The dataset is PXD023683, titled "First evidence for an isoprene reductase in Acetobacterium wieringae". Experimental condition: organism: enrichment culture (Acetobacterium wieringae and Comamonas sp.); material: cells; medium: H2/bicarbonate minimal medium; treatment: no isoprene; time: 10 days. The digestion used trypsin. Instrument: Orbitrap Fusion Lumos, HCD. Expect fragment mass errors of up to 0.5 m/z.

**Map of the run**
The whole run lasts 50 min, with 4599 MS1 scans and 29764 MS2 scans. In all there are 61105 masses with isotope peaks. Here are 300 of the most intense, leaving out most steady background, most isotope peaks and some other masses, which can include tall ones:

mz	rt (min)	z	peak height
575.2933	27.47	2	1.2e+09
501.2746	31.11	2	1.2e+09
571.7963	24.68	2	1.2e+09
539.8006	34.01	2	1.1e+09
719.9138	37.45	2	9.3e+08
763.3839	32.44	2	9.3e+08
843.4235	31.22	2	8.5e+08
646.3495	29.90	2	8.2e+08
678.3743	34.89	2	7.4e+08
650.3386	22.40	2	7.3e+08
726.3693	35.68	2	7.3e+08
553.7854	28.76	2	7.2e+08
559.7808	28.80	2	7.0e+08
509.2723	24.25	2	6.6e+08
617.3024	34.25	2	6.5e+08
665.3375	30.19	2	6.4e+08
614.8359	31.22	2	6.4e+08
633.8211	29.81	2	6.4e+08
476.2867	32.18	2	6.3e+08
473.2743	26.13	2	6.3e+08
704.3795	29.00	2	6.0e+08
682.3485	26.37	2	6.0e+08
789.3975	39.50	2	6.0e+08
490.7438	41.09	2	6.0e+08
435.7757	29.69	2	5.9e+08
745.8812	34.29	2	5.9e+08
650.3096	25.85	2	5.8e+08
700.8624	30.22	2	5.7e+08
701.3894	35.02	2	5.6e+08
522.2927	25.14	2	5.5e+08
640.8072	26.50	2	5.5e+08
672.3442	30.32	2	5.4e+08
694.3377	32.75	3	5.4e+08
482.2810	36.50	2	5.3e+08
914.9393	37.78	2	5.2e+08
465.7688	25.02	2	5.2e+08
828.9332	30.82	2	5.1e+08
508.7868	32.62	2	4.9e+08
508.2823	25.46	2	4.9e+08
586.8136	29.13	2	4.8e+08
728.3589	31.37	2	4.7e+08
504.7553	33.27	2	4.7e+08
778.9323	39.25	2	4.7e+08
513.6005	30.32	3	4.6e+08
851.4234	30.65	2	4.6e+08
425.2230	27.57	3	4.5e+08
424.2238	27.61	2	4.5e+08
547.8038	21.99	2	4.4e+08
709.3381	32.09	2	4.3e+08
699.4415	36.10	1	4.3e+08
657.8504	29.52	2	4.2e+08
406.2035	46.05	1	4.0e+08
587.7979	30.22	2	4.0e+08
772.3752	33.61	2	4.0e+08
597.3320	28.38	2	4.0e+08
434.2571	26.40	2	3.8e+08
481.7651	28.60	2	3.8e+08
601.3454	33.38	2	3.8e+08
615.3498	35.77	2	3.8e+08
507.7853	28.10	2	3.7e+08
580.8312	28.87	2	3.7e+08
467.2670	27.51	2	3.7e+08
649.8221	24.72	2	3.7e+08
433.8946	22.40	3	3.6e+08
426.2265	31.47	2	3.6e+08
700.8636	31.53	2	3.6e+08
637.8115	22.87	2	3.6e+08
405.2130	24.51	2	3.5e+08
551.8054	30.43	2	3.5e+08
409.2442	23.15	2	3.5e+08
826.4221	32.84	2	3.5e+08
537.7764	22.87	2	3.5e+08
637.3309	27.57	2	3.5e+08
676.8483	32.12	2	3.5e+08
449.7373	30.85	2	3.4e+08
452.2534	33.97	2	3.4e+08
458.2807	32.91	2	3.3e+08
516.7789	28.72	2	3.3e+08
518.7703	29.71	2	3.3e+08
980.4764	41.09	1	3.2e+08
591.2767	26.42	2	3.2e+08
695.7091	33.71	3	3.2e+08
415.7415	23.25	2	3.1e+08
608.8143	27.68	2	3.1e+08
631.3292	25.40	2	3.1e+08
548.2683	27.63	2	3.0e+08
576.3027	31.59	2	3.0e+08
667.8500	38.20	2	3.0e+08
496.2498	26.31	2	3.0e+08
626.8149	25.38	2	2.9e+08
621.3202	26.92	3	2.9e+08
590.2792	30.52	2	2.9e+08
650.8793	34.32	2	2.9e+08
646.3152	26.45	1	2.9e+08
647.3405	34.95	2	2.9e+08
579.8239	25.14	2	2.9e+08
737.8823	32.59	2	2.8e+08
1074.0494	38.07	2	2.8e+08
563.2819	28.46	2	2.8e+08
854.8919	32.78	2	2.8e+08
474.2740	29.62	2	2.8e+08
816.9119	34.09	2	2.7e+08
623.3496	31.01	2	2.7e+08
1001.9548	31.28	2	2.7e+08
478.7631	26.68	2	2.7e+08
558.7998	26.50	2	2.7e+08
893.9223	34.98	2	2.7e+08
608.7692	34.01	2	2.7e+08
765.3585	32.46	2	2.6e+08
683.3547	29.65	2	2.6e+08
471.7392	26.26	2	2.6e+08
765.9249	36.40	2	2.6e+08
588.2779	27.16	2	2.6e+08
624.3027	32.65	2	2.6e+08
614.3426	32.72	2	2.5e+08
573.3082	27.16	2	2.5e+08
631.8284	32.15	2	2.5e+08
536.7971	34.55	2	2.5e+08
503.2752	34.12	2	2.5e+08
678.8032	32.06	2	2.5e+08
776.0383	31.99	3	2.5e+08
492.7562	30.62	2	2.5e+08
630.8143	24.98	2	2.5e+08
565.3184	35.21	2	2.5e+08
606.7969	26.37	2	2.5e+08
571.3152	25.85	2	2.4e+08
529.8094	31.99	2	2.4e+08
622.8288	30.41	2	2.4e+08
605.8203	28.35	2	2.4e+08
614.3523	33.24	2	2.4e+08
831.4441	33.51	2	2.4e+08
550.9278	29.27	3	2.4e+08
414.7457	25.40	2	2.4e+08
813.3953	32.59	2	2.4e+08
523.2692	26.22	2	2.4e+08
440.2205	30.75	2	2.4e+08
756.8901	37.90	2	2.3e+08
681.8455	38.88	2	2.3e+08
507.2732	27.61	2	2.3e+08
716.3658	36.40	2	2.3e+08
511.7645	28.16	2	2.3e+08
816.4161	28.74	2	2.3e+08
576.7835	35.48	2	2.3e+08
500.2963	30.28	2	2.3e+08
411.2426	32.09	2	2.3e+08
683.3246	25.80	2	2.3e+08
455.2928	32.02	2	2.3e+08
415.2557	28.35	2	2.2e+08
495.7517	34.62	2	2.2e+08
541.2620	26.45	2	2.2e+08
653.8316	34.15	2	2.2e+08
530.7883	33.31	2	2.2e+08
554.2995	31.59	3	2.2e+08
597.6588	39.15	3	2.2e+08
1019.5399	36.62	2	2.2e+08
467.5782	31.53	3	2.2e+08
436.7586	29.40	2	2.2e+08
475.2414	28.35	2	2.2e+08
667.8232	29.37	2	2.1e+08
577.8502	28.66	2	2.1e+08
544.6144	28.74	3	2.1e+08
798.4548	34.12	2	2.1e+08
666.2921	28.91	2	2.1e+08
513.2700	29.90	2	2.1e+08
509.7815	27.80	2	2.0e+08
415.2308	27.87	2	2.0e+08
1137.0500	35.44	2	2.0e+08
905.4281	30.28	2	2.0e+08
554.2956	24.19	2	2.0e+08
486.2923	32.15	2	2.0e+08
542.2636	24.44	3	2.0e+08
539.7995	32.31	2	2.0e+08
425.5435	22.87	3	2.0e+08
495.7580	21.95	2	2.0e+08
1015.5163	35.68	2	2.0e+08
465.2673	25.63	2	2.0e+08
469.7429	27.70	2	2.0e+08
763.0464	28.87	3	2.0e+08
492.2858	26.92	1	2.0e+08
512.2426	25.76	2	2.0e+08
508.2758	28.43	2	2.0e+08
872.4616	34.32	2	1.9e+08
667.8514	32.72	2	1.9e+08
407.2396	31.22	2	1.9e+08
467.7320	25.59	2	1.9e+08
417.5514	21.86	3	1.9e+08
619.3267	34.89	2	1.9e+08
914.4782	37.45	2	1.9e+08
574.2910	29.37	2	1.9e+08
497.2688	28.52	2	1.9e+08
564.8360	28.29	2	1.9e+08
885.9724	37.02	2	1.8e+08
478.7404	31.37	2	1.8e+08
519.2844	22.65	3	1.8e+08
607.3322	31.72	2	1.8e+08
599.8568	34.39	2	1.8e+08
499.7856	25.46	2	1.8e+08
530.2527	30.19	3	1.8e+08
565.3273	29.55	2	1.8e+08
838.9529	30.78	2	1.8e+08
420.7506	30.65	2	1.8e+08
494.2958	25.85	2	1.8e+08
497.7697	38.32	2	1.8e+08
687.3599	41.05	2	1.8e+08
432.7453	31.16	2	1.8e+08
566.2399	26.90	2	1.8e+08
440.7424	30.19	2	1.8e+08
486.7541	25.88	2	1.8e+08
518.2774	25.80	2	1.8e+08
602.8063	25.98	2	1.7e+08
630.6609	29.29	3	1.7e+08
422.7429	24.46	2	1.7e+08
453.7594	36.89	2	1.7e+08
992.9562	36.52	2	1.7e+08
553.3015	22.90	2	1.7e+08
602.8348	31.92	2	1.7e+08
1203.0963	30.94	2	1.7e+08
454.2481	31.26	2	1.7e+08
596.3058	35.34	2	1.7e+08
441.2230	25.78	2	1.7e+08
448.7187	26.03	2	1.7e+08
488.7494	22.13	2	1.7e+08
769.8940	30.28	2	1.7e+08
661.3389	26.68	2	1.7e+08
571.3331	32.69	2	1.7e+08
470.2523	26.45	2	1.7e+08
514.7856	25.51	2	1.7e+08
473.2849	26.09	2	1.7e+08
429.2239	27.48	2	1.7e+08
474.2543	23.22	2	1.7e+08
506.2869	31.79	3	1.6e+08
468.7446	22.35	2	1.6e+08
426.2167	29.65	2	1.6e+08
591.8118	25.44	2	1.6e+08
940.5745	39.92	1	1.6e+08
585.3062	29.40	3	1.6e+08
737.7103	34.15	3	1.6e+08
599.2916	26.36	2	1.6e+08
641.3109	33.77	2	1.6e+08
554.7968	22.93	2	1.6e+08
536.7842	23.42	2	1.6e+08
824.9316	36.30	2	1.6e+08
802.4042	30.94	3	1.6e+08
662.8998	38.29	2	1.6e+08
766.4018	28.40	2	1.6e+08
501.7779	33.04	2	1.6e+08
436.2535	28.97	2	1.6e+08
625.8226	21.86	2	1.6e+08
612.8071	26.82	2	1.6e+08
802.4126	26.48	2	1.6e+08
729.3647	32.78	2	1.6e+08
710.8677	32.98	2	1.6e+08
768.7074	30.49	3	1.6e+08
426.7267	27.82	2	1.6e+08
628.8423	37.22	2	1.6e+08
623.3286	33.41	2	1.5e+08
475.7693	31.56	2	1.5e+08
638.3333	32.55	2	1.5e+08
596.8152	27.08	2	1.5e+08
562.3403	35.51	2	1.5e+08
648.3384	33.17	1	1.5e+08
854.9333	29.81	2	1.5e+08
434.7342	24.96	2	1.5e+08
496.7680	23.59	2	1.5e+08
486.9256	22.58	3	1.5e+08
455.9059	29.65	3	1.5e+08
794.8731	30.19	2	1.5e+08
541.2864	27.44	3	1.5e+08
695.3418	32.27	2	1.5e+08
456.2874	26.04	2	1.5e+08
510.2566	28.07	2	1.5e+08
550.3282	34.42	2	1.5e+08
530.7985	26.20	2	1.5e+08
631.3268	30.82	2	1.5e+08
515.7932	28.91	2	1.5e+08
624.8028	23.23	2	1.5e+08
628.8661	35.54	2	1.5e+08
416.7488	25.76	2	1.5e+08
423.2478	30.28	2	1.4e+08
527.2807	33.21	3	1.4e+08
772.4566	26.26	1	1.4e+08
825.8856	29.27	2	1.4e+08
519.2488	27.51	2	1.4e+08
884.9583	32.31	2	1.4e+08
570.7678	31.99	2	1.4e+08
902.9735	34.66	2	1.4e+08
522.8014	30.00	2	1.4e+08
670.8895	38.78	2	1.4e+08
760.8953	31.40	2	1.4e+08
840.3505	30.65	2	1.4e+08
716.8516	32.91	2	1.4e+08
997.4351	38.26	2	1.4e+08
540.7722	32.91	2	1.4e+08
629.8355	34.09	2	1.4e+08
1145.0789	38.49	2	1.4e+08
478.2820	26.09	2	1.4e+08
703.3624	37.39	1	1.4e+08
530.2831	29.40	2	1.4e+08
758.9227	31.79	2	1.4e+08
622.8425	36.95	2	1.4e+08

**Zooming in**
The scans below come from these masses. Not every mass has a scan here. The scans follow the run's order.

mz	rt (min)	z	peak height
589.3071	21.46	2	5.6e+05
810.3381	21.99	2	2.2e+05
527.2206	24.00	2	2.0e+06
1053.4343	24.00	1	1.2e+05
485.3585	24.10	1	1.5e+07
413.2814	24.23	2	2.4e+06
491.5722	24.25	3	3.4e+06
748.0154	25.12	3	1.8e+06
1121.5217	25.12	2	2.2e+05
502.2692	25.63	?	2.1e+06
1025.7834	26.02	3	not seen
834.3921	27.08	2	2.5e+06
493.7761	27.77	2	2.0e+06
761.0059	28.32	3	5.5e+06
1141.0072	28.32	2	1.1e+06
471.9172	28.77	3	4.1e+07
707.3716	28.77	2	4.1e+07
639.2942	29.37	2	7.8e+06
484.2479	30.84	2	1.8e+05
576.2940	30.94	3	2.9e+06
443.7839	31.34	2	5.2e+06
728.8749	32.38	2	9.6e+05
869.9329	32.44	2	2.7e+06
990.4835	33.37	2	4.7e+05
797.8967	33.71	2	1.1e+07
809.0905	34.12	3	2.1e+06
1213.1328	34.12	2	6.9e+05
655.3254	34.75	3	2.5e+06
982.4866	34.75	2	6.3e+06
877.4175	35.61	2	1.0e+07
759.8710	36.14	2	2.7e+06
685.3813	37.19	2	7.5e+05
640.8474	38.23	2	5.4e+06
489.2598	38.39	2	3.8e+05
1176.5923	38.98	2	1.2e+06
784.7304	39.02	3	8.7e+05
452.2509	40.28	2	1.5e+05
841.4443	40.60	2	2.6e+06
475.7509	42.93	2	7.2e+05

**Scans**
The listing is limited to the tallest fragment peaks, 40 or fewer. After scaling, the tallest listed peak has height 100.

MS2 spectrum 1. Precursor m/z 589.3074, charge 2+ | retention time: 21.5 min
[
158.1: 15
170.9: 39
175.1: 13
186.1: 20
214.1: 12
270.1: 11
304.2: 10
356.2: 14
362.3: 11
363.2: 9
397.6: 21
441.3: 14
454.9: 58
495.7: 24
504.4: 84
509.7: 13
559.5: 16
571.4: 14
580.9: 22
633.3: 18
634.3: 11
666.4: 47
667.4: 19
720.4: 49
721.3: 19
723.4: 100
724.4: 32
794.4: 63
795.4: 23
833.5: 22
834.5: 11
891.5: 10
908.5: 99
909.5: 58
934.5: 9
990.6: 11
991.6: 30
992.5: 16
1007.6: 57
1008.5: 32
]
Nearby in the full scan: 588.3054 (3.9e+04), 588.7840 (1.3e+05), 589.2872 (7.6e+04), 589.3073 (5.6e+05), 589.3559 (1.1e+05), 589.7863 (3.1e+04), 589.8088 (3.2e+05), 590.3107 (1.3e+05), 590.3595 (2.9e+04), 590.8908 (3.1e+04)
Ions assigned:
y1-NH3: 158.1
y1: 175.1
b3: 270.1
y2: 304.2
a4: 356.2
y6 2+: 362.3
y7 2+: 397.6
y3: 441.3
y8 2+: 454.9
y9 2+: 504.4
y5: 666.4
y5 13C: 667.4
b8-NH3: 720.4
b8-NH3 13C: 721.3
y6: 723.4
y6 13C: 724.4
y7: 794.4
y7 13C: 795.4
y8-NH3: 891.5
y8: 908.5
y8 13C: 909.5
y9-NH3: 990.6
y9: 1007.6
y9 13C: 1008.5
Putative peptide: AVVNAGPQHER
Est. probability: 0.99

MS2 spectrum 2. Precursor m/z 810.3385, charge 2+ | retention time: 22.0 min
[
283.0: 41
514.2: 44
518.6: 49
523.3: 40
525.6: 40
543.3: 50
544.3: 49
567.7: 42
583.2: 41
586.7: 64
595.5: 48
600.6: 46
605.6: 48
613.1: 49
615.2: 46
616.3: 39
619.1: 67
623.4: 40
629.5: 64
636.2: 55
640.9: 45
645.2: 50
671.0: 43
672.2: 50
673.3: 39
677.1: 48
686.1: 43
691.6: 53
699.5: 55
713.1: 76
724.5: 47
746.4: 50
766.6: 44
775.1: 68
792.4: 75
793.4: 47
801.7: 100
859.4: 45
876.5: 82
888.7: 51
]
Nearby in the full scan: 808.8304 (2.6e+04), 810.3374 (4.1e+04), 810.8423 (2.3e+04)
Ions assigned:
y6: 691.6
prec-H2O 2+: 801.7
y8: 876.5
Putative peptide: ESFADGHGQTNGEDR
Est. probability: 0.35
Not ruled out: something else (confidence 0.65)

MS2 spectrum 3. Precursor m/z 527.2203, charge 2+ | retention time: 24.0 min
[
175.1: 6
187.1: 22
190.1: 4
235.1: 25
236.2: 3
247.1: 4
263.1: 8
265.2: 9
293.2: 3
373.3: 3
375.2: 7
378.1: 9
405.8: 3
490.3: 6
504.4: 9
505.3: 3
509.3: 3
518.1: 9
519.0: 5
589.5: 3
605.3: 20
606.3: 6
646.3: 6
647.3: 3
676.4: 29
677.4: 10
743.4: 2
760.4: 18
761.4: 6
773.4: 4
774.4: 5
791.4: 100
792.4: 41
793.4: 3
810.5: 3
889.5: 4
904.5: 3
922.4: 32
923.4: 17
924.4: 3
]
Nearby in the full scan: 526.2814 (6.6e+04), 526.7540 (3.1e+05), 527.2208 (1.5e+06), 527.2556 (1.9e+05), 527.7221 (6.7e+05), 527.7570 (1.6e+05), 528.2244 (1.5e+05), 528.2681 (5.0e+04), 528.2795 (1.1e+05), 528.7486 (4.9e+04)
Ions assigned:
y1: 175.1
a2: 235.1
b2: 263.1
y3: 375.2
b3: 378.1
y4: 504.4
y4 13C: 505.3
prec-H2O 2+: 518.1
y5: 605.3
y5 13C: 606.3
y6: 676.4
y6 13C: 677.4
y7-H2O: 773.4
y7-NH3: 774.4
y7: 791.4
y7 13C: 792.4
y8-H2O: 904.5
y8: 922.4
y8 13C: 923.4
Putative peptide: MMDATEAER
Est. probability: 0.99

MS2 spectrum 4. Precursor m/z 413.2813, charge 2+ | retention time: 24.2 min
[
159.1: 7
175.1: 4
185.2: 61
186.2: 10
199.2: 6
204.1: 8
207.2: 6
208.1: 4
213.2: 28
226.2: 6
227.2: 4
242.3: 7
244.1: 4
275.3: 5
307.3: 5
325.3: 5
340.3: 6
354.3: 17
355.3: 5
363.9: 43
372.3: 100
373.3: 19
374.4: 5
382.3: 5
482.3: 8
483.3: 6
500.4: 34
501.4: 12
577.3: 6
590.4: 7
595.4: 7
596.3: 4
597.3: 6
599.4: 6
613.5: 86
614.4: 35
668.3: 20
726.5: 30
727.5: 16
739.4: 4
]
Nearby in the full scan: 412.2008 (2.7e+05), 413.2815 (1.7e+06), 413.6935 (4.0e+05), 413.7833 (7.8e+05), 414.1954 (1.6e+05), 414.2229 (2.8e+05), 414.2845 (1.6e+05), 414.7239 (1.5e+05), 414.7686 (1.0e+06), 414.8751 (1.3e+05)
Ions assigned:
a2: 185.2
y2: 204.1
b2: 213.2
y3: 275.3
y6 2+: 307.3
y7 2+: 363.9
y4: 372.3
y4 13C: 373.3
y5-H2O: 482.3
y5: 500.4
y5 13C: 501.4
y6-H2O: 595.4
y6: 613.5
y6 13C: 614.4
y7: 726.5
y7 13C: 727.5
Putative peptide: VLLKPAGK
Est. probability: 0.99

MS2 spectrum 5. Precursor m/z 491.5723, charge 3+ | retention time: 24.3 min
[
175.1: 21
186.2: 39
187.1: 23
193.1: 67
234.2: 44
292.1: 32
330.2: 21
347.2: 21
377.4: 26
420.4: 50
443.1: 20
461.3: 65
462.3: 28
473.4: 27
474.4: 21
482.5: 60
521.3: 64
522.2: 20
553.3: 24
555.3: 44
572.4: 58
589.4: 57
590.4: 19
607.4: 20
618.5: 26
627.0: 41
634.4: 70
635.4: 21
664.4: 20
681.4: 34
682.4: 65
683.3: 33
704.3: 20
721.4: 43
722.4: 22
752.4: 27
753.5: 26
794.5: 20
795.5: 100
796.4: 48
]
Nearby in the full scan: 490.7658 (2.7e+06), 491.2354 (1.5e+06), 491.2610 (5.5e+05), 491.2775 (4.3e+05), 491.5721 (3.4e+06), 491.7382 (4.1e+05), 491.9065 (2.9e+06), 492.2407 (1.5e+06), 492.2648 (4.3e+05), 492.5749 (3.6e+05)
Ions assigned:
b3 2+: 175.1
a2: 193.1
y2: 234.2
y3-NH3: 330.2
y3: 347.2
y4: 461.3
y4 13C: 462.3
y5: 589.4
y5 13C: 590.4
b5: 607.4
y10 2+: 627.0
b6-NH3: 704.3
b6: 721.4
b6 13C: 722.4
y6: 752.4
Putative peptide: GYKEENYQNLSK
Est. probability: 0.99

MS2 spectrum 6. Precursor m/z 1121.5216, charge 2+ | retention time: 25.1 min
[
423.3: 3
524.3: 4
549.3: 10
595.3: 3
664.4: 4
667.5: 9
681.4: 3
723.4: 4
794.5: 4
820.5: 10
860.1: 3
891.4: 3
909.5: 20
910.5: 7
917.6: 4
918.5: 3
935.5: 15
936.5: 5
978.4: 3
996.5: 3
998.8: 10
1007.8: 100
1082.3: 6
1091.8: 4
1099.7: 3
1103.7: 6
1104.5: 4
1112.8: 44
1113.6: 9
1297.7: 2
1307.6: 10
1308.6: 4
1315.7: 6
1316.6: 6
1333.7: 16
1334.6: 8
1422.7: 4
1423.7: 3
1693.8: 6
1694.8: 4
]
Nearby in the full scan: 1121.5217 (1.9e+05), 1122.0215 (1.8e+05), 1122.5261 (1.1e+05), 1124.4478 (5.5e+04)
Ions assigned:
b4: 423.3
b5: 524.3
y5: 549.3
b6: 595.3
y6: 664.4
y12 2+: 667.5
b7: 723.4
b8: 794.5
y7: 820.5
y16 2+: 860.1
b9-H2O: 891.4
b9: 909.5
y8-H2O: 917.6
y8: 935.5
y8 13C: 936.5
b10-H2O: 978.4
b10: 996.5
y19 2+: 1007.8
prec-H2O 2+: 1112.8
b13: 1307.6
b13 13C: 1308.6
y12-H2O: 1315.7
y12-NH3: 1316.6
y12: 1333.7
y12 13C: 1334.6
b14: 1422.7
b14 13C: 1423.7
b16: 1693.8
b16 13C: 1694.8
Putative peptide: IDGHTAQADSPVDDRDLSSSR
Est. probability: 0.99

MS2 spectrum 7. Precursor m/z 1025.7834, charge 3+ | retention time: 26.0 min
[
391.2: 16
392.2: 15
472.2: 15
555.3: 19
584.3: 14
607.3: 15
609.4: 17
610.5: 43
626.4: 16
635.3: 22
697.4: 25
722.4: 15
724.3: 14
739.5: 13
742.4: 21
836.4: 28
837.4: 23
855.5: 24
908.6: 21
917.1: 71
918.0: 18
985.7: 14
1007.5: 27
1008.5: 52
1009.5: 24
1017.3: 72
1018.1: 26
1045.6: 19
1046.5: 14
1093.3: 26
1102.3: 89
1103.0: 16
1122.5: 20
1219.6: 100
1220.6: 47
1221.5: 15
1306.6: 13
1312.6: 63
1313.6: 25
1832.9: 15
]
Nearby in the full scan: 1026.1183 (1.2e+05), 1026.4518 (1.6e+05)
Ions assigned:
y3: 391.2
b7-H2O: 584.3
y5: 607.3
y12 2+: 610.5
y14 2+: 697.4
b9-H2O: 742.4
y7: 836.4
b10-H2O: 855.5
y19 2+: 917.1
y9: 1008.5
y23 2+: 1102.3
y11: 1122.5
y12: 1219.6
y12 13C: 1220.6
y13: 1306.6
a15: 1312.6
y19: 1832.9
Putative peptide: SAPTSTGGTIPGSEPGNGNSSPGGGDTQTDTDR
Est. probability: 0.90

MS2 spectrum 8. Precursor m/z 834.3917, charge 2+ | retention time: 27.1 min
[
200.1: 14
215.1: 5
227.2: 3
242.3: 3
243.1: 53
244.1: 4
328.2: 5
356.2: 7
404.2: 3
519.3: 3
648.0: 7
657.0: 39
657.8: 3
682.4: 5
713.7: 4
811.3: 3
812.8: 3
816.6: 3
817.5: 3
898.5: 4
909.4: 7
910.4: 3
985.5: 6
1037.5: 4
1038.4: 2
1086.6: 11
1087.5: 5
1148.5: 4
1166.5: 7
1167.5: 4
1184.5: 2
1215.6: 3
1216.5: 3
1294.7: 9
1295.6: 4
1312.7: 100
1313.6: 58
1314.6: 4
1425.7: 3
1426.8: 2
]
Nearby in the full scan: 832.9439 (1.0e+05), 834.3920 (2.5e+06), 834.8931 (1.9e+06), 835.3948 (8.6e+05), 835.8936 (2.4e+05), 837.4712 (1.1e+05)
Ions assigned:
a2: 215.1
b2: 243.1
a3: 328.2
b3: 356.2
y3: 404.2
y4: 519.3
y11 2+: 657.0
y5: 682.4
y6: 811.3
y7: 898.5
y8: 985.5
y9: 1086.6
y9 13C: 1087.5
y10: 1215.6
y11-H2O: 1294.7
y11: 1312.7
y11 13C: 1313.6
y12: 1425.7
y12 13C: 1426.8
Putative peptide: [+43.0058]-AQIPETSSEYDKEK
Est. probability: 0.85
Not ruled out: something else (confidence 0.15)

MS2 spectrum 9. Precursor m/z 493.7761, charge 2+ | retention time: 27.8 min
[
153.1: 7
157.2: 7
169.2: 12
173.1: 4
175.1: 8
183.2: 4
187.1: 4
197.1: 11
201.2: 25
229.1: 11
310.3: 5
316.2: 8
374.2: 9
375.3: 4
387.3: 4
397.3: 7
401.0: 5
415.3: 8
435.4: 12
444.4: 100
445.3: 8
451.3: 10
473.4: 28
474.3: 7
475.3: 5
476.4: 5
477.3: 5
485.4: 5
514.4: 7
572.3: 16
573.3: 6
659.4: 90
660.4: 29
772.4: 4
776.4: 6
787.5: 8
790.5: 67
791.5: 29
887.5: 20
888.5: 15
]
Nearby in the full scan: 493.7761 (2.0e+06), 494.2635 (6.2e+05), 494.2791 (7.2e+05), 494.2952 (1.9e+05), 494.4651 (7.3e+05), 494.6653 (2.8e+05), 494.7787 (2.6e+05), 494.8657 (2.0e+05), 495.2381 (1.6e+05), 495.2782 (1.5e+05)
Ions assigned:
y1-H2O: 157.2
a2: 169.2
y1: 175.1
b2: 197.1
b3-H2O: 310.3
y3: 374.2
b4-H2O: 397.3
b4: 415.3
y8-H2O 2+: 435.4
y8 2+: 444.4
y4: 473.4
y4 13C: 474.3
b5: 514.4
y5: 572.3
y5 13C: 573.3
y6: 659.4
y6 13C: 660.4
y7-H2O: 772.4
y7: 790.5
y7 13C: 791.5
y8: 887.5
Putative peptide: VPMSVVAQR
Est. probability: 0.99

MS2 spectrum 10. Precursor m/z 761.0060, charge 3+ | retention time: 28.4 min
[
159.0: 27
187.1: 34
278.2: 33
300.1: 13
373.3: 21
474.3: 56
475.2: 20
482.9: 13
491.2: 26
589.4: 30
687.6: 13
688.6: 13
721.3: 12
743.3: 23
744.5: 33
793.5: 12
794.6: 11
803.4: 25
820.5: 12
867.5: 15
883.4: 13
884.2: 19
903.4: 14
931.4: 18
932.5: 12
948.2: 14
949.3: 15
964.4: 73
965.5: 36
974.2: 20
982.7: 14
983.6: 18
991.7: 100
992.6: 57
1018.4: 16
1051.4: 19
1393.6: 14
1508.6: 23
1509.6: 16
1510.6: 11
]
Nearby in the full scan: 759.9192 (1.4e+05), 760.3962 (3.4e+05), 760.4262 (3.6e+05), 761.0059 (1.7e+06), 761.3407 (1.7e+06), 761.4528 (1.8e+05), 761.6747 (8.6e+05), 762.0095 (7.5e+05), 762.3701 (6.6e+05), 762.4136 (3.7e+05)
Ions assigned:
a2: 159.0
b2: 187.1
y2: 278.2
b3: 300.1
y4: 474.3
y4 13C: 475.2
y8 2+: 482.9
y5: 589.4
y7: 867.5
y15 2+: 883.4
y16 2+: 948.2
y8: 964.4
y8 13C: 965.5
y17 2+: 991.7
y9: 1051.4
Putative peptide: DAISESDRNNQSPYDDPVMK
Est. probability: 0.99

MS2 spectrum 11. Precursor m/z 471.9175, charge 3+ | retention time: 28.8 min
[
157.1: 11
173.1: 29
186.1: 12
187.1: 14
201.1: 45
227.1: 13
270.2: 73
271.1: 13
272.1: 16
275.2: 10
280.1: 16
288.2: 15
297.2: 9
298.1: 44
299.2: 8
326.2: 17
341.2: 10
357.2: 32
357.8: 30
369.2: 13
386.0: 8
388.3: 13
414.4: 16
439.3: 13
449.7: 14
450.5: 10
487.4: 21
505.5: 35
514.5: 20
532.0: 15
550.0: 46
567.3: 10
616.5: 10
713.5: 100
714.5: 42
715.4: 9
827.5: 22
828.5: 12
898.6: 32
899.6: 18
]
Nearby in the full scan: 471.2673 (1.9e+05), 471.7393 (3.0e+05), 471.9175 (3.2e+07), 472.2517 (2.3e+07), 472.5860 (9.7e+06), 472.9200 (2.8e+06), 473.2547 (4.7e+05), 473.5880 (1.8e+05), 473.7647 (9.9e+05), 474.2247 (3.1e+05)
Ions assigned:
y2: 275.2
a2: 288.2
b2-H2O: 298.1
y6 2+: 357.2
b3-H2O: 369.2
y3: 388.3
y7 2+: 414.4
y8 2+: 449.7
y4: 487.4
y9 2+: 514.5
y10 2+: 550.0
y5: 616.5
y6: 713.5
y6 13C: 714.5
y7: 827.5
y7 13C: 828.5
y8: 898.6
y8 13C: 899.6
Putative peptide: EWAEANPEVLKK
Est. probability: 0.99

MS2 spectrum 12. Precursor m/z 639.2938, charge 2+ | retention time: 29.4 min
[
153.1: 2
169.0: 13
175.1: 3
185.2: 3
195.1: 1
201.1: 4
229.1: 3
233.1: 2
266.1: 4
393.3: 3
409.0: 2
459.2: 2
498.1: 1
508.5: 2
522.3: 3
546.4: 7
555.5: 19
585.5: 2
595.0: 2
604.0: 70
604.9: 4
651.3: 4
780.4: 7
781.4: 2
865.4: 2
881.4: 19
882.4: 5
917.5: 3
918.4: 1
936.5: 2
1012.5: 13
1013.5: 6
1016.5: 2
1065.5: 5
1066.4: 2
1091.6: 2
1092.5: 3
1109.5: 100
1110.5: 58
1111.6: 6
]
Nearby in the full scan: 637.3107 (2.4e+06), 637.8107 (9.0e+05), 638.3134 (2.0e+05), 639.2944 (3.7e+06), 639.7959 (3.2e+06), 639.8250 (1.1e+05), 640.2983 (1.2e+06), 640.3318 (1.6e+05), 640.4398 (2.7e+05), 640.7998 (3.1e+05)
Ions assigned:
b2: 169.0
y1: 175.1
y2-NH3: 229.1
b3: 266.1
y3: 393.3
y4: 522.3
y9-H2O 2+: 546.4
y9 2+: 555.5
y10-H2O 2+: 595.0
y10 2+: 604.0
y5: 651.3
y6: 780.4
y6 13C: 781.4
y7: 881.4
y7 13C: 882.4
y8: 1012.5
y8 13C: 1013.5
y9-H2O: 1091.6
y9-NH3: 1092.5
y9: 1109.5
y9 13C: 1110.5
Putative peptide: APPMTEEEFAR
Est. probability: 0.99

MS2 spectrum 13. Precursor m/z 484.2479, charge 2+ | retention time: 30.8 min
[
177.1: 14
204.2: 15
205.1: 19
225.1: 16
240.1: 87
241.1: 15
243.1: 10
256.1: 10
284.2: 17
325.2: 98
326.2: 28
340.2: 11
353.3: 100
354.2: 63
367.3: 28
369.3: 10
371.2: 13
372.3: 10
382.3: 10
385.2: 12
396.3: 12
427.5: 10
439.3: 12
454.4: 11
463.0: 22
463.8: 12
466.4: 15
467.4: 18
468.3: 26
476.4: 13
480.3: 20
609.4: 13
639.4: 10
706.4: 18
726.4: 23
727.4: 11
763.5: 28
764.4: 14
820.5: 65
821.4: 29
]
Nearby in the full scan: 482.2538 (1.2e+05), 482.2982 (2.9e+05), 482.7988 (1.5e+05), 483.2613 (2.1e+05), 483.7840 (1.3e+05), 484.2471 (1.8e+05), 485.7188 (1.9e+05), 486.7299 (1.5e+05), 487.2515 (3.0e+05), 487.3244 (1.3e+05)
Ions assigned:
a2: 177.1
y2: 204.2
b2: 205.1
y3: 367.3
y7 2+: 382.3
y4: 480.3
y5: 609.4
y6: 706.4
y7: 763.5
y8: 820.5
Putative peptide: FGGPELYGK
Est. probability: 0.99

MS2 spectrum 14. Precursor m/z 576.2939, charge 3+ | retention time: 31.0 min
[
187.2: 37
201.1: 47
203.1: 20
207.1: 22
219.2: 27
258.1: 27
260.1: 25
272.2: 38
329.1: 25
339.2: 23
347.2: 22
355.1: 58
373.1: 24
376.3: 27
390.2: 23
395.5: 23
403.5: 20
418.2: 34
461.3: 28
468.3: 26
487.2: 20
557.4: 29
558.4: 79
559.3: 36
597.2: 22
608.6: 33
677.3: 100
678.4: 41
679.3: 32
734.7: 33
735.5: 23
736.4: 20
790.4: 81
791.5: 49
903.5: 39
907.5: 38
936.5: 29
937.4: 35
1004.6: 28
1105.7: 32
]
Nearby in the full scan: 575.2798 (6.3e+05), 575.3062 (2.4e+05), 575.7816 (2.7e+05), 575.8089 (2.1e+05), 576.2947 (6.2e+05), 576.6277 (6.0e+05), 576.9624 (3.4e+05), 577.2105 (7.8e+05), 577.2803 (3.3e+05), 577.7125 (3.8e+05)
Ions assigned:
y2-NH3 or y7-H2O 3+: 258.1
b2: 260.1
b3-H2O: 329.1
y6 2+: 339.2
b3: 347.2
y4: 461.3
y6: 677.3
y6 13C: 678.4
y13 2+: 734.7
y7: 790.4
y7 13C: 791.5
y8: 903.5
b8: 937.4
y9: 1004.6
y10: 1105.7
Putative peptide: MQSFQTTLISEEGKK
Est. probability: 0.99

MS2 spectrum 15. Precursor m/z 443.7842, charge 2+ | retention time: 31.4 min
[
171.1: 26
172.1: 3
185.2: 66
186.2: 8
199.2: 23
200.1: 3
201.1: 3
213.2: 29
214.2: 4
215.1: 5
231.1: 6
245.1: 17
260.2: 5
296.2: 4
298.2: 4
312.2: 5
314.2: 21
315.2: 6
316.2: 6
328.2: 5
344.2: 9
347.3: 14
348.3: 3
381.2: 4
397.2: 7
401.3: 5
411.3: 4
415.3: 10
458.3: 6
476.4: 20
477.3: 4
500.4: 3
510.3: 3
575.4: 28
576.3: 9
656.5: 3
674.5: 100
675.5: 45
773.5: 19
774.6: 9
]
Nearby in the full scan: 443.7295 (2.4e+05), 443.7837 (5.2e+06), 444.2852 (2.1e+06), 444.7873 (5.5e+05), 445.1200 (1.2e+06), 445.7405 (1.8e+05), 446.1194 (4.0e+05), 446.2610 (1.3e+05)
Ions assigned:
a2: 185.2
b2: 213.2
y2: 260.2
b3: 312.2
y3: 347.3
b4: 411.3
y4-H2O: 458.3
y4: 476.4
y4 13C: 477.3
y5: 575.4
y5 13C: 576.3
y6-H2O: 656.5
y6: 674.5
y6 13C: 675.5
y7: 773.5
y7 13C: 774.6
Putative peptide: LVVVESLK
Est. probability: 0.99

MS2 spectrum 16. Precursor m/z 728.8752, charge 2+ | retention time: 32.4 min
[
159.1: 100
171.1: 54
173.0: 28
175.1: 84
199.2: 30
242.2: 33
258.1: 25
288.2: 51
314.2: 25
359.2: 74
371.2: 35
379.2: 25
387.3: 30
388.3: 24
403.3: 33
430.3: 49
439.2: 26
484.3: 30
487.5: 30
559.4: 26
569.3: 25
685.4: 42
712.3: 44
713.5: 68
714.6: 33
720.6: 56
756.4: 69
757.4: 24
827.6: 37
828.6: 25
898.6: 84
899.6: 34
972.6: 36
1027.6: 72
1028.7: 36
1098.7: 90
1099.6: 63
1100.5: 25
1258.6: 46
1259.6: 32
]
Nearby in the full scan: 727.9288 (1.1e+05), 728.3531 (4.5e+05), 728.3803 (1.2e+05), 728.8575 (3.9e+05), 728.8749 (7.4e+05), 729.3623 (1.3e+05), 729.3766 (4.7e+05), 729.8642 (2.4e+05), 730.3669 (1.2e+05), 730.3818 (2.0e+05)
Relative to scan 11, this peptide measures about 43.01 Da heavier. Recurring here: that scan's y3, y4, y6, y7 and y8.
Ions assigned:
imm W: 159.1
b1: 173.0
y2-NH3: 258.1
b2: 359.2
y3: 388.3
b3: 430.3
y4: 487.5
b4: 559.4
y6: 713.5
y6 13C: 714.6
y7: 827.6
y7 13C: 828.6
y8: 898.6
y8 13C: 899.6
y9: 1027.6
y9 13C: 1028.7
y10: 1098.7
y10 13C: 1099.6
Putative peptide: [+43.0058]-EWAEANPEVLKK
Est. probability: 0.90

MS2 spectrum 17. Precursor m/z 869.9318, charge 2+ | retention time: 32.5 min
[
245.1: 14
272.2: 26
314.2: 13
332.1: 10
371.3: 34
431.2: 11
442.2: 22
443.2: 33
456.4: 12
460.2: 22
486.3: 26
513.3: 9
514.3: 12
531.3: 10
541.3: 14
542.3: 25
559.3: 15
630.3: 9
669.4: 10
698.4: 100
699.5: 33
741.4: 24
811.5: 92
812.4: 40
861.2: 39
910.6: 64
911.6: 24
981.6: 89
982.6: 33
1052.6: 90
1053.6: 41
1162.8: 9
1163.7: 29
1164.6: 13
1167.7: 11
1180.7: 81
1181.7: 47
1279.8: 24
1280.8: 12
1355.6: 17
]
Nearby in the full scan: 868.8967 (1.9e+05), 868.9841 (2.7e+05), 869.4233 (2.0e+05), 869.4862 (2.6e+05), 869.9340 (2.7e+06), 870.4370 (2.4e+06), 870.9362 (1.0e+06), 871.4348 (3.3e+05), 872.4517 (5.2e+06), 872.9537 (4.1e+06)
Ions assigned:
y2: 272.2
b3-NH3: 314.2
y3: 371.3
b4-H2O: 442.2
b4-NH3: 443.2
b4: 460.2
y4: 486.3
a5: 531.3
b5-H2O: 541.3
b5-NH3: 542.3
b5: 559.3
b6-H2O: 669.4
y6: 698.4
y6 13C: 699.5
b7-NH3: 741.4
y7: 811.5
y7 13C: 812.4
prec-H2O 2+: 861.2
y8: 910.6
y8 13C: 911.6
y9: 981.6
y9 13C: 982.6
y10: 1052.6
y10 13C: 1053.6
y11-NH3: 1163.7
y11-NH3 13C: 1164.6
y11: 1180.7
y11 13C: 1181.7
y12: 1279.8
y12 13C: 1280.8
Putative peptide: QSDEVQAAVLPDDVPR
Est. probability: 0.99

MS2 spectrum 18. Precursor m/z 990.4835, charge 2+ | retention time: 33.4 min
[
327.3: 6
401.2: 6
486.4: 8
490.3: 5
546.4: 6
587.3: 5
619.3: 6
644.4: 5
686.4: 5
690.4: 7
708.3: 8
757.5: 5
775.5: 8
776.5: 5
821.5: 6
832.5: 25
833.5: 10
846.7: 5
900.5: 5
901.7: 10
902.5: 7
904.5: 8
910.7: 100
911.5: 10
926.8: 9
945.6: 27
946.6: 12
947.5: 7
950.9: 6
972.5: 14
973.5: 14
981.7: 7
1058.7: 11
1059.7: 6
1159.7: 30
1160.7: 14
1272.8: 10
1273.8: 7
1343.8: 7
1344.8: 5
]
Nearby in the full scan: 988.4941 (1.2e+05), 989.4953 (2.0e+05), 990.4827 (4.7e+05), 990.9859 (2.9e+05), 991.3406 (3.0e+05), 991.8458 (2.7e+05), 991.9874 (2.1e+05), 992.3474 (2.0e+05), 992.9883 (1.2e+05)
Ions assigned:
b5-H2O: 490.3
y6: 546.4
b6-H2O: 619.3
y7-NH3: 644.4
b7-H2O: 690.4
b7: 708.3
y9-H2O: 757.5
y9: 775.5
y9 13C: 776.5
b8: 821.5
y10: 832.5
y10 13C: 833.5
b9-H2O: 904.5
y11: 945.6
y11 13C: 946.6
prec-H2O 2+: 981.7
y12: 1058.7
y12 13C: 1059.7
y13: 1159.7
y13 13C: 1160.7
y14: 1272.8
y14 13C: 1273.8
y15: 1343.8
y15 13C: 1344.8
Putative peptide: AM[+15.9949]SDSEAITIIGGGDSAAAVK
Est. probability: 0.90

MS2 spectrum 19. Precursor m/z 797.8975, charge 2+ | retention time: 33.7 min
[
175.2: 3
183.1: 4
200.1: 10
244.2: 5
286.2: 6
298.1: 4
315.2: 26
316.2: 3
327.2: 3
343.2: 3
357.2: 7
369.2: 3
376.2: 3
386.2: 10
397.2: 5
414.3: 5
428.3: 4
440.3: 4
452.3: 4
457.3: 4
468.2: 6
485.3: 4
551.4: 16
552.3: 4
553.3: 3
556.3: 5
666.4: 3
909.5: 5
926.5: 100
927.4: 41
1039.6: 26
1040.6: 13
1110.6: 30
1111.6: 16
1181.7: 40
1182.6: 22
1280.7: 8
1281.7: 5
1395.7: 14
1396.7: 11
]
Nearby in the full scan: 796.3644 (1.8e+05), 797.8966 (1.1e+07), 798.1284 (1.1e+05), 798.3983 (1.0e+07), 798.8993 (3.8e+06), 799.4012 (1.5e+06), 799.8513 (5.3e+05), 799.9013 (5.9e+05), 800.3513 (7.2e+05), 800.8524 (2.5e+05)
Ions assigned:
y1: 175.2
b2-NH3: 183.1
b2: 200.1
b3-NH3: 298.1
b3: 315.2
a4: 386.2
b4-NH3: 397.2
b4: 414.3
y3: 452.3
a5: 457.3
b5-NH3: 468.2
b5: 485.3
y4: 551.4
y4 13C: 552.3
b6: 556.3
y5: 666.4
y7-NH3: 909.5
y7: 926.5
y7 13C: 927.4
y8: 1039.6
y8 13C: 1040.6
y9: 1110.6
y9 13C: 1111.6
y10: 1181.7
y10 13C: 1182.6
y11: 1280.7
y11 13C: 1281.7
y12: 1395.7
y12 13C: 1396.7
Putative peptide: AQDVAALPYDVYNR
Est. probability: 0.99

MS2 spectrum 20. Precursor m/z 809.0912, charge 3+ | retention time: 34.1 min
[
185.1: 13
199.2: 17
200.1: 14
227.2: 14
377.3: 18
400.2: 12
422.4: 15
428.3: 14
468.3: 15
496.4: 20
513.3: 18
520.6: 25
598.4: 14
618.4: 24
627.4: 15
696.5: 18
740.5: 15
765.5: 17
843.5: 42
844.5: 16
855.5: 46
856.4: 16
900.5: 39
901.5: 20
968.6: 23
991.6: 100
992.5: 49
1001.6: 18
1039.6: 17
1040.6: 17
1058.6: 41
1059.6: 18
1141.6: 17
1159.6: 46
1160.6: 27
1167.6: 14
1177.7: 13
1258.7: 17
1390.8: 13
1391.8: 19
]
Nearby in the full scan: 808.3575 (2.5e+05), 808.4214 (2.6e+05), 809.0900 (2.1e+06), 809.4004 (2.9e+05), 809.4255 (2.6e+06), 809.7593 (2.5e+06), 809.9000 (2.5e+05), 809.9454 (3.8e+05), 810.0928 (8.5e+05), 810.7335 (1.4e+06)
Ions assigned:
b2: 185.1
y3: 377.3
y8 2+: 422.4
b8 2+: 428.3
b5-NH3: 496.4
b5: 513.3
b10 2+: 520.6
y6: 618.4
b6: 627.4
b7: 740.5
y8: 843.5
y8 13C: 844.5
b8: 855.5
b8 13C: 856.4
y9: 900.5
y9 13C: 901.5
b9: 968.6
y10: 1001.6
b10: 1039.6
y11: 1058.6
y11 13C: 1059.6
y12-H2O: 1141.6
y12: 1159.6
y12 13C: 1160.6
b11: 1167.6
y13: 1258.7
Putative peptide: IAAEQNIDLAQVTGTGPQGAITEK
Est. probability: 0.99

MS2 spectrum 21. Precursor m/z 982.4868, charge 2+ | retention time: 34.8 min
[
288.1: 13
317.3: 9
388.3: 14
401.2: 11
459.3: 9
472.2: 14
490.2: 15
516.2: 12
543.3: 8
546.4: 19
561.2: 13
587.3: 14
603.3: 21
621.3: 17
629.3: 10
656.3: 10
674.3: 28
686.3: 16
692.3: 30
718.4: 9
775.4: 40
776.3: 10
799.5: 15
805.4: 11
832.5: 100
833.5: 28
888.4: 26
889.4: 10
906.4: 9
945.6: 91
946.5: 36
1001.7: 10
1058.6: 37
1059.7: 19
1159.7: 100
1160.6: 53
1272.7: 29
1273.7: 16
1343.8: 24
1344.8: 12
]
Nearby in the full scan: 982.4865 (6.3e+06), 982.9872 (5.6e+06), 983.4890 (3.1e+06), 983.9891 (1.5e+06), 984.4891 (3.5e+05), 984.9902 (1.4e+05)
Against scan 18, the neutral mass is about 15.99 Da lighter. Shared peaks include that scan's y6, y9, y10, y11, y12, y13, y14 and y15. Moved by the same mass: that scan's b7 to 692.3, b8 to 805.4.
Ions assigned:
y3: 317.3
y4: 388.3
y5: 459.3
y6: 546.4
b6-H2O: 603.3
b6: 621.3
b7-H2O: 674.3
b7: 692.3
y8: 718.4
y9: 775.4
y9 13C: 776.3
b8: 805.4
y10: 832.5
y10 13C: 833.5
b9-H2O: 888.4
b9-H2O 13C: 889.4
b9: 906.4
y11: 945.6
y11 13C: 946.5
y12: 1058.6
y12 13C: 1059.7
y13: 1159.7
y13 13C: 1160.6
y14: 1272.7
y14 13C: 1273.7
y15: 1343.8
y15 13C: 1344.8
Putative peptide: AMSDSEAITIIGGGDSAAAVK
Est. probability: 0.99

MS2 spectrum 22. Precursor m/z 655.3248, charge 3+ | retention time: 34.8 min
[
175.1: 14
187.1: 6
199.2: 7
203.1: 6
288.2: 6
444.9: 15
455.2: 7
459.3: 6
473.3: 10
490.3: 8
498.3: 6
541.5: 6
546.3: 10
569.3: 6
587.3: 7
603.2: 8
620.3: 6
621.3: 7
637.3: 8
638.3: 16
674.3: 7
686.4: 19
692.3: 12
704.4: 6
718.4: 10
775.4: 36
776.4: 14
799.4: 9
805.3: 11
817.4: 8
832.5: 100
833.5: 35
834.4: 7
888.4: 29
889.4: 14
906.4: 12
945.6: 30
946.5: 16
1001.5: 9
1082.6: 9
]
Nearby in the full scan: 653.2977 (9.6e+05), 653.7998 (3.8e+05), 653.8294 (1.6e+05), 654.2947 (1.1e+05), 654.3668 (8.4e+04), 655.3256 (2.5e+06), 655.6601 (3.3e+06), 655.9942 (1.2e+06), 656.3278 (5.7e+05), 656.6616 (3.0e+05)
Same neutral mass as scan 21, at another charge and at about the same time. The peaks in common include scan 21's b8, b9, y5, y6, y8, y9, y10 and y11.
Ions assigned:
a2: 175.1
b2: 203.1
y5: 459.3
y11 2+: 473.3
y6: 546.3
b6-H2O: 603.2
b6: 621.3
b7-H2O: 674.3
b7: 692.3
y8: 718.4
y9: 775.4
y9 13C: 776.4
b8: 805.3
y10: 832.5
y10 13C: 833.5
b9-H2O: 888.4
b9-H2O 13C: 889.4
b9: 906.4
y11: 945.6
y11 13C: 946.5
b10-H2O: 1001.5
Putative peptide: AMSDSEAITIIGGGDSAAAVK
Est. probability: 0.99

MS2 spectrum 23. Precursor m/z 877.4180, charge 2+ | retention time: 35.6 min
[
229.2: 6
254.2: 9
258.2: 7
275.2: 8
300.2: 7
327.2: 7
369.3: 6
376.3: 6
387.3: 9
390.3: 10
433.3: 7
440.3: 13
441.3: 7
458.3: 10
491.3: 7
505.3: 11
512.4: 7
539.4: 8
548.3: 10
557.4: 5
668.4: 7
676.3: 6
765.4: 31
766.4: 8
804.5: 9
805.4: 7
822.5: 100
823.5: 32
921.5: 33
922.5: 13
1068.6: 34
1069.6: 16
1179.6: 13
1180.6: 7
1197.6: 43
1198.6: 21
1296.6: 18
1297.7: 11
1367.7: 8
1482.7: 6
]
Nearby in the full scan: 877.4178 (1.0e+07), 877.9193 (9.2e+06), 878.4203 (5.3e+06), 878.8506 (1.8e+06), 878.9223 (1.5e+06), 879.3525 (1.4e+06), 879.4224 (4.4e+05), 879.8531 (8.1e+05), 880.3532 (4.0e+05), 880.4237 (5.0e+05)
Ions assigned:
b3-H2O: 254.2
y2-NH3: 258.2
y2: 275.2
b4-H2O: 369.3
b4: 387.3
y3: 390.3
b5-H2O: 440.3
b5: 458.3
y4: 505.3
b6-H2O: 539.4
b6: 557.4
y6: 765.4
y6 13C: 766.4
y7-H2O: 804.5
y7: 822.5
y7 13C: 823.5
y8: 921.5
y8 13C: 922.5
y9: 1068.6
y9 13C: 1069.6
y10-H2O: 1179.6
y10: 1197.6
y10 13C: 1198.6
y11: 1296.6
y11 13C: 1297.7
y12: 1367.7
y13: 1482.7
Putative peptide: GTLDAVEFVGPYDDQK
Est. probability: 0.99

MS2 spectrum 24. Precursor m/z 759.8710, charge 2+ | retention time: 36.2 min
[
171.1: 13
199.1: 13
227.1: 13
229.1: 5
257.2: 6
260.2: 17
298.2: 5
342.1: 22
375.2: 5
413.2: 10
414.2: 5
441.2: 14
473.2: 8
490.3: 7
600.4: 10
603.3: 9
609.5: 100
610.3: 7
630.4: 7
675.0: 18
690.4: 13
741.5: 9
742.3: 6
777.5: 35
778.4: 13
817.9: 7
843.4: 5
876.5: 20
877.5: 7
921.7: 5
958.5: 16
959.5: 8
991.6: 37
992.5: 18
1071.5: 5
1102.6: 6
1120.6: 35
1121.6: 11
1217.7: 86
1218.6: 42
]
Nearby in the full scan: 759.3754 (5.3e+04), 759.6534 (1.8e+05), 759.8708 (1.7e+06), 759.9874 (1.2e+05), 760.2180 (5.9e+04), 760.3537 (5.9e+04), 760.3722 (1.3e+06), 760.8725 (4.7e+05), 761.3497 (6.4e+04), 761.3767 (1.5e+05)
Ions assigned:
b2: 171.1
y2: 260.2
y3: 375.2
y4-NH3: 473.2
y4: 490.3
y11-H2O 2+: 600.4
y5: 603.3
y11 2+: 609.5
y12 2+: 675.0
y6: 690.4
y7: 777.5
y7 13C: 778.4
y8: 876.5
y8 13C: 877.5
y9: 991.6
y9 13C: 992.5
y10-H2O: 1102.6
y10: 1120.6
y10 13C: 1121.6
y11: 1217.7
y11 13C: 1218.6
Putative peptide: GLMPEDVSSLDDLK
Est. probability: 0.99

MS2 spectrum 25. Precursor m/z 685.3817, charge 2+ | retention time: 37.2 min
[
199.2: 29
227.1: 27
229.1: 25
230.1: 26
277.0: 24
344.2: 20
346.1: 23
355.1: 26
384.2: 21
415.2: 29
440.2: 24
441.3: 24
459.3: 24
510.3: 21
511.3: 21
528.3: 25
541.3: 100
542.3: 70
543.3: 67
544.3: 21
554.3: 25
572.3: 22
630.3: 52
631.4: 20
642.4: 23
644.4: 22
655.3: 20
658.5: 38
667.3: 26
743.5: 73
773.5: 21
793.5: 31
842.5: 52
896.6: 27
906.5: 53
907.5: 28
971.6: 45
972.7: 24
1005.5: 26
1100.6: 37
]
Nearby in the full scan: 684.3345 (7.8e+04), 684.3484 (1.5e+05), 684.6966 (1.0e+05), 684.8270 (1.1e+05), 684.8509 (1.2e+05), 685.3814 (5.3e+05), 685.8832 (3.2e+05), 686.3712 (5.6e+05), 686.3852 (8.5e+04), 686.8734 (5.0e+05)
Ions assigned:
b5-H2O: 510.3
b5: 528.3
y6: 630.3
y6 13C: 631.4
y7: 743.5
y8: 842.5
b9-H2O: 906.5
b9-H2O 13C: 907.5
y9: 971.6
y9 13C: 972.7
y10: 1100.6
Putative peptide: LGVEEVLSPLADK
Est. probability: 0.98

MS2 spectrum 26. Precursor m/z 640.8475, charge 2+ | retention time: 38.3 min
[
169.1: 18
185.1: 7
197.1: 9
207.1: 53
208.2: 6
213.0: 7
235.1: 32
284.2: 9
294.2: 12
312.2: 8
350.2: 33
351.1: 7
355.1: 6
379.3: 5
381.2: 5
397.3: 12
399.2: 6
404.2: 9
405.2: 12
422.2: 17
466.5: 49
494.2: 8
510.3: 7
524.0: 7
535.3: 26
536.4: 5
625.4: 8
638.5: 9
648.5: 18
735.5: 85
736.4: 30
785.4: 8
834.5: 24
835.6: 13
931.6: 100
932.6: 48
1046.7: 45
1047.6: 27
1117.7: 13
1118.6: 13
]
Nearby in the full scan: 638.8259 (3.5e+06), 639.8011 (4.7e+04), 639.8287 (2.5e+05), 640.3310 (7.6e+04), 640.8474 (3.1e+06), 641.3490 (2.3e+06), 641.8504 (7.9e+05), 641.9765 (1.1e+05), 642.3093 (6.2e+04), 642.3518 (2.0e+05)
Ions assigned:
a2: 207.1
b2: 235.1
y2: 294.2
b3: 350.2
b3 13C: 351.1
y3-H2O: 404.2
y3-NH3: 405.2
y3: 422.2
y8 2+: 466.5
y9 2+: 524.0
y4: 535.3
y4 13C: 536.4
y5: 648.5
y6: 735.5
y6 13C: 736.4
y7: 834.5
y7 13C: 835.6
y8: 931.6
y8 13C: 932.6
y9: 1046.7
y9 13C: 1047.6
y10: 1117.7
Putative peptide: YADPVSLIQFK
Est. probability: 0.99

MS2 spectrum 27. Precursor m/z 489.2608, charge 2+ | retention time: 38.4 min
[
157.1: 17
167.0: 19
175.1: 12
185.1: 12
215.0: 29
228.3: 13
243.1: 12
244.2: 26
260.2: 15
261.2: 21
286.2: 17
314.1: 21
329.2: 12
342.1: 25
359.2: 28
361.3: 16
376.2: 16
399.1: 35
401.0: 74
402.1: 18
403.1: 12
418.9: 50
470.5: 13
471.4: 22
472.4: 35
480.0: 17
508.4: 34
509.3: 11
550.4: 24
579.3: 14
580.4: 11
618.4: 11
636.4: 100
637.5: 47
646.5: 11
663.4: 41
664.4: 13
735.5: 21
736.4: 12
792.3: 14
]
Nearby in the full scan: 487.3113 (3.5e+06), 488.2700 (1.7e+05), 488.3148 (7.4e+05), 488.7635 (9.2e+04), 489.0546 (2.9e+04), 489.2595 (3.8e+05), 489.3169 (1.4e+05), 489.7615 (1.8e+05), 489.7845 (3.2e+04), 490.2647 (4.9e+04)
Ions assigned:
a2: 215.0
b2: 243.1
y2: 260.2
a3: 314.1
b3: 342.1
y3: 361.3
b4: 399.1
y4: 508.4
y4 13C: 509.3
y5: 579.3
y6-H2O: 618.4
y6: 636.4
y6 13C: 637.5
y7: 735.5
y7 13C: 736.4
Putative peptide: [-17.0265]-QMVGAFTIK
Est. probability: 0.99

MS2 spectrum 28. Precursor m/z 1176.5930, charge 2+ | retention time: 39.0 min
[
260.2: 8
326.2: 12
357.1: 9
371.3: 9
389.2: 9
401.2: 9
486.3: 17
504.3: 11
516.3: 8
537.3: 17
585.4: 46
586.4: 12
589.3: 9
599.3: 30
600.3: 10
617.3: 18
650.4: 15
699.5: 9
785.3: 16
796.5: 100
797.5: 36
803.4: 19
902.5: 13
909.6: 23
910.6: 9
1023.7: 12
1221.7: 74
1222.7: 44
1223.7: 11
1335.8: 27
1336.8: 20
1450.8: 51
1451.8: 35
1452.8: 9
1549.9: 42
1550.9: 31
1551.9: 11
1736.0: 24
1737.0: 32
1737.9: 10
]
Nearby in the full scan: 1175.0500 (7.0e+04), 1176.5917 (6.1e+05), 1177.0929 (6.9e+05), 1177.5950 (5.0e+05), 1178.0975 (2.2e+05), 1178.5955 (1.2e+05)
Ions assigned:
y2: 260.2
b4-H2O: 357.1
y3-H2O: 371.3
y3: 389.2
b5-H2O: 486.3
b5: 504.3
y5: 585.4
y5 13C: 586.4
a6: 589.3
b6-H2O: 599.3
b6-H2O 13C: 600.3
b6: 617.3
y6: 699.5
b7-H2O: 785.3
y7: 796.5
y7 13C: 797.5
b7: 803.4
b8: 902.5
y8: 909.6
y8 13C: 910.6
y9: 1023.7
y11: 1221.7
y11 13C: 1222.7
y12: 1335.8
y12 13C: 1336.8
y13: 1450.8
y13 13C: 1451.8
y14: 1549.9
y14 13C: 1550.9
y15: 1736.0
Putative peptide: TDGTELWVDNPTNLPNPVEIK
Est. probability: 0.99

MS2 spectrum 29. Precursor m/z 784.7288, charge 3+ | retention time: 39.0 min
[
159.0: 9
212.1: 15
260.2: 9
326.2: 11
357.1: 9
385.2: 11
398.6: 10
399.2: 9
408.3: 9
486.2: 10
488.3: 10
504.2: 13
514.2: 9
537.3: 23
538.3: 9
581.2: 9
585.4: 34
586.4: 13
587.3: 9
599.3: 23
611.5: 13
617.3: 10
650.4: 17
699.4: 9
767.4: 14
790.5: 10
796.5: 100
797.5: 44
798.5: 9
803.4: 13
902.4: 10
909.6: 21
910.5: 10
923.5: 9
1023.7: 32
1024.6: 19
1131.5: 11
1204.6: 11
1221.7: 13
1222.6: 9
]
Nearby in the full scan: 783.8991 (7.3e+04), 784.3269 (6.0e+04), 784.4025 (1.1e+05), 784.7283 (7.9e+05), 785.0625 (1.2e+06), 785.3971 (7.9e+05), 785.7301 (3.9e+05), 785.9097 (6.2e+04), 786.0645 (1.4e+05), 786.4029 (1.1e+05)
The same neutral mass as scan 28, at another charge and at about the same time. Recurring here: that scan's b8, y2, y5, y6, y7, y8, y9 and y11.
Ions assigned:
imm W: 159.0
y2: 260.2
b4-H2O: 357.1
b5-H2O: 486.2
y4: 488.3
b5: 504.2
y5: 585.4
y5 13C: 586.4
b6-H2O: 599.3
y11 2+: 611.5
b6: 617.3
y6: 699.4
y7: 796.5
y7 13C: 797.5
b7: 803.4
b8: 902.4
y8: 909.6
y8 13C: 910.5
y9: 1023.7
y9 13C: 1024.6
b10: 1131.5
y11-NH3: 1204.6
y11: 1221.7
y11 13C: 1222.6
Putative peptide: TDGTELWVDNPTNLPNPVEIK
Est. probability: 0.99

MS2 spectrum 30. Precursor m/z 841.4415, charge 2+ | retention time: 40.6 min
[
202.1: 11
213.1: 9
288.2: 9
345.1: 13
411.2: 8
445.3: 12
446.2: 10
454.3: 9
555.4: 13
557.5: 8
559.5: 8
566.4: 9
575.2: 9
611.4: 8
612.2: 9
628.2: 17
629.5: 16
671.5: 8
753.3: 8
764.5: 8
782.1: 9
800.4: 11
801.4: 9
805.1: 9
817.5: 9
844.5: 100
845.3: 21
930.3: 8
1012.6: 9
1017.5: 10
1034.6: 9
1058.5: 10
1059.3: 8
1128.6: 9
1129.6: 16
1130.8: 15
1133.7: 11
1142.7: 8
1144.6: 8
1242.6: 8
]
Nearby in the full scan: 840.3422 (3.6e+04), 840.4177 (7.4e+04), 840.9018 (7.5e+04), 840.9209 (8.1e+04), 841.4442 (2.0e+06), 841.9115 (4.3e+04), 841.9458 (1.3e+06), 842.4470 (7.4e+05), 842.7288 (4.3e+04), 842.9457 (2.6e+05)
Ions assigned: no ion series assigned
Putative peptide: none found

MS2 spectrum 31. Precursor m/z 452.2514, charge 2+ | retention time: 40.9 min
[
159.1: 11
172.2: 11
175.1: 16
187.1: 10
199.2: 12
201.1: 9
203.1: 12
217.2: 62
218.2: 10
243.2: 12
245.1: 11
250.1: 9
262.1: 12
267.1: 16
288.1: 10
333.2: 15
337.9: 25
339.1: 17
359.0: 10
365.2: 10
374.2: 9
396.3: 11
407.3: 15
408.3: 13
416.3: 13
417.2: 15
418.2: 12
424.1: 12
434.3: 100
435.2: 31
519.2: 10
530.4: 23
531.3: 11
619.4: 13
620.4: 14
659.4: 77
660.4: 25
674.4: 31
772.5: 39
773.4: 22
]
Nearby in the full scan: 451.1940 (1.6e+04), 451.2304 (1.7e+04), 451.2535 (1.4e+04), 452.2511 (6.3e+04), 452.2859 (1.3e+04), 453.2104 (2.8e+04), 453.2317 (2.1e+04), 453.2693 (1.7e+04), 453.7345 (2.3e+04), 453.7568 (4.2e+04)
Ions assigned: no ion series assigned
Putative peptide: none found

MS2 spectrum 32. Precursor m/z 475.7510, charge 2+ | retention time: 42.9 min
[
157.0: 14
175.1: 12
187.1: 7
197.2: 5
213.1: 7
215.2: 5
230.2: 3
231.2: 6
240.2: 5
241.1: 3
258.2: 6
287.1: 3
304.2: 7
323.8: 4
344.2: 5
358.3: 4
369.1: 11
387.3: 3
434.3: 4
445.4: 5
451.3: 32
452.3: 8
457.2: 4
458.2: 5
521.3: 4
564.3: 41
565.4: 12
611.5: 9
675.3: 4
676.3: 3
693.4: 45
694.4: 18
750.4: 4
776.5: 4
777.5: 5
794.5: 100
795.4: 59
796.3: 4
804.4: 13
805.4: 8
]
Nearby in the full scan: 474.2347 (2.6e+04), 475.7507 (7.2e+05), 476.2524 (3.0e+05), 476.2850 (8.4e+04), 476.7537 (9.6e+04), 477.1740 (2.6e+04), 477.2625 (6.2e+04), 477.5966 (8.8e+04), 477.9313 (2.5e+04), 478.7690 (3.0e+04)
Ions assigned:
b1: 157.0
y1: 175.1
a2: 230.2
b2-H2O: 240.2
b2: 258.2
y2-NH3: 287.1
y2: 304.2
b3-H2O: 369.1
b3: 387.3
y3-NH3: 434.3
y3: 451.3
y3 13C: 452.3
y4: 564.3
y4 13C: 565.4
y5-H2O: 675.3
y5: 693.4
y5 13C: 694.4
y6-NH3: 777.5
y6: 794.5
y6 13C: 795.4
Putative peptide: [+43.0058]-ITELFER
Est. probability: 0.80
Not ruled out: something else (confidence 0.20)

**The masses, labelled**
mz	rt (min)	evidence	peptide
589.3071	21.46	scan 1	AVVNAGPQHER
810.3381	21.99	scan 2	ESFADGHGQTNGEDR (only a guess)
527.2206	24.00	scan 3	MMDATEAER
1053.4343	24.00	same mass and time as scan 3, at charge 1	MMDATEAER
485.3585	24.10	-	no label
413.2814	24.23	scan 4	VLLKPAGK
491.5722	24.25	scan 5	GYKEENYQNLSK
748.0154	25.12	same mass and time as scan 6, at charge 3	IDGHTAQADSPVDDRDLSSSR
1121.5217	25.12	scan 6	IDGHTAQADSPVDDRDLSSSR
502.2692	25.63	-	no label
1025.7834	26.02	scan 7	SAPTSTGGTIPGSEPGNGNSSPGGGDTQTDTDR
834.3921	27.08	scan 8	[+43.0058]-AQIPETSSEYDKEK
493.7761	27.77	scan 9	VPMSVVAQR
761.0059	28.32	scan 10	DAISESDRNNQSPYDDPVMK
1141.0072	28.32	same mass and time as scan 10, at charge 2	DAISESDRNNQSPYDDPVMK
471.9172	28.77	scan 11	EWAEANPEVLKK
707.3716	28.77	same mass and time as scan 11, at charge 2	EWAEANPEVLKK
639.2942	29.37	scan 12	APPMTEEEFAR
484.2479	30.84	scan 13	FGGPELYGK
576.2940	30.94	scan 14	MQSFQTTLISEEGKK
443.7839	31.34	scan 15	LVVVESLK
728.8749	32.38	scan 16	[+43.0058]-EWAEANPEVLKK
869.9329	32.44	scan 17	QSDEVQAAVLPDDVPR
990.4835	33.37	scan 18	AM[+15.9949]SDSEAITIIGGGDSAAAVK
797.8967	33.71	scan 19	AQDVAALPYDVYNR
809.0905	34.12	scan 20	IAAEQNIDLAQVTGTGPQGAITEK
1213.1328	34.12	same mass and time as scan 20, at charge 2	IAAEQNIDLAQVTGTGPQGAITEK
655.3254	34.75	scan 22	AMSDSEAITIIGGGDSAAAVK
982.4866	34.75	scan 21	AMSDSEAITIIGGGDSAAAVK
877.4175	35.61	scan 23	GTLDAVEFVGPYDDQK
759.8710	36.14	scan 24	GLMPEDVSSLDDLK
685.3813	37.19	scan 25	LGVEEVLSPLADK
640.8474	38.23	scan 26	YADPVSLIQFK
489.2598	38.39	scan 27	[-17.0265]-QMVGAFTIK
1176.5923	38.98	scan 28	TDGTELWVDNPTNLPNPVEIK
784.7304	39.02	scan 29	TDGTELWVDNPTNLPNPVEIK
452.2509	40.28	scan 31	no label
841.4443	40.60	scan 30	no label
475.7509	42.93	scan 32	[+43.0058]-ITELFER (uncertain)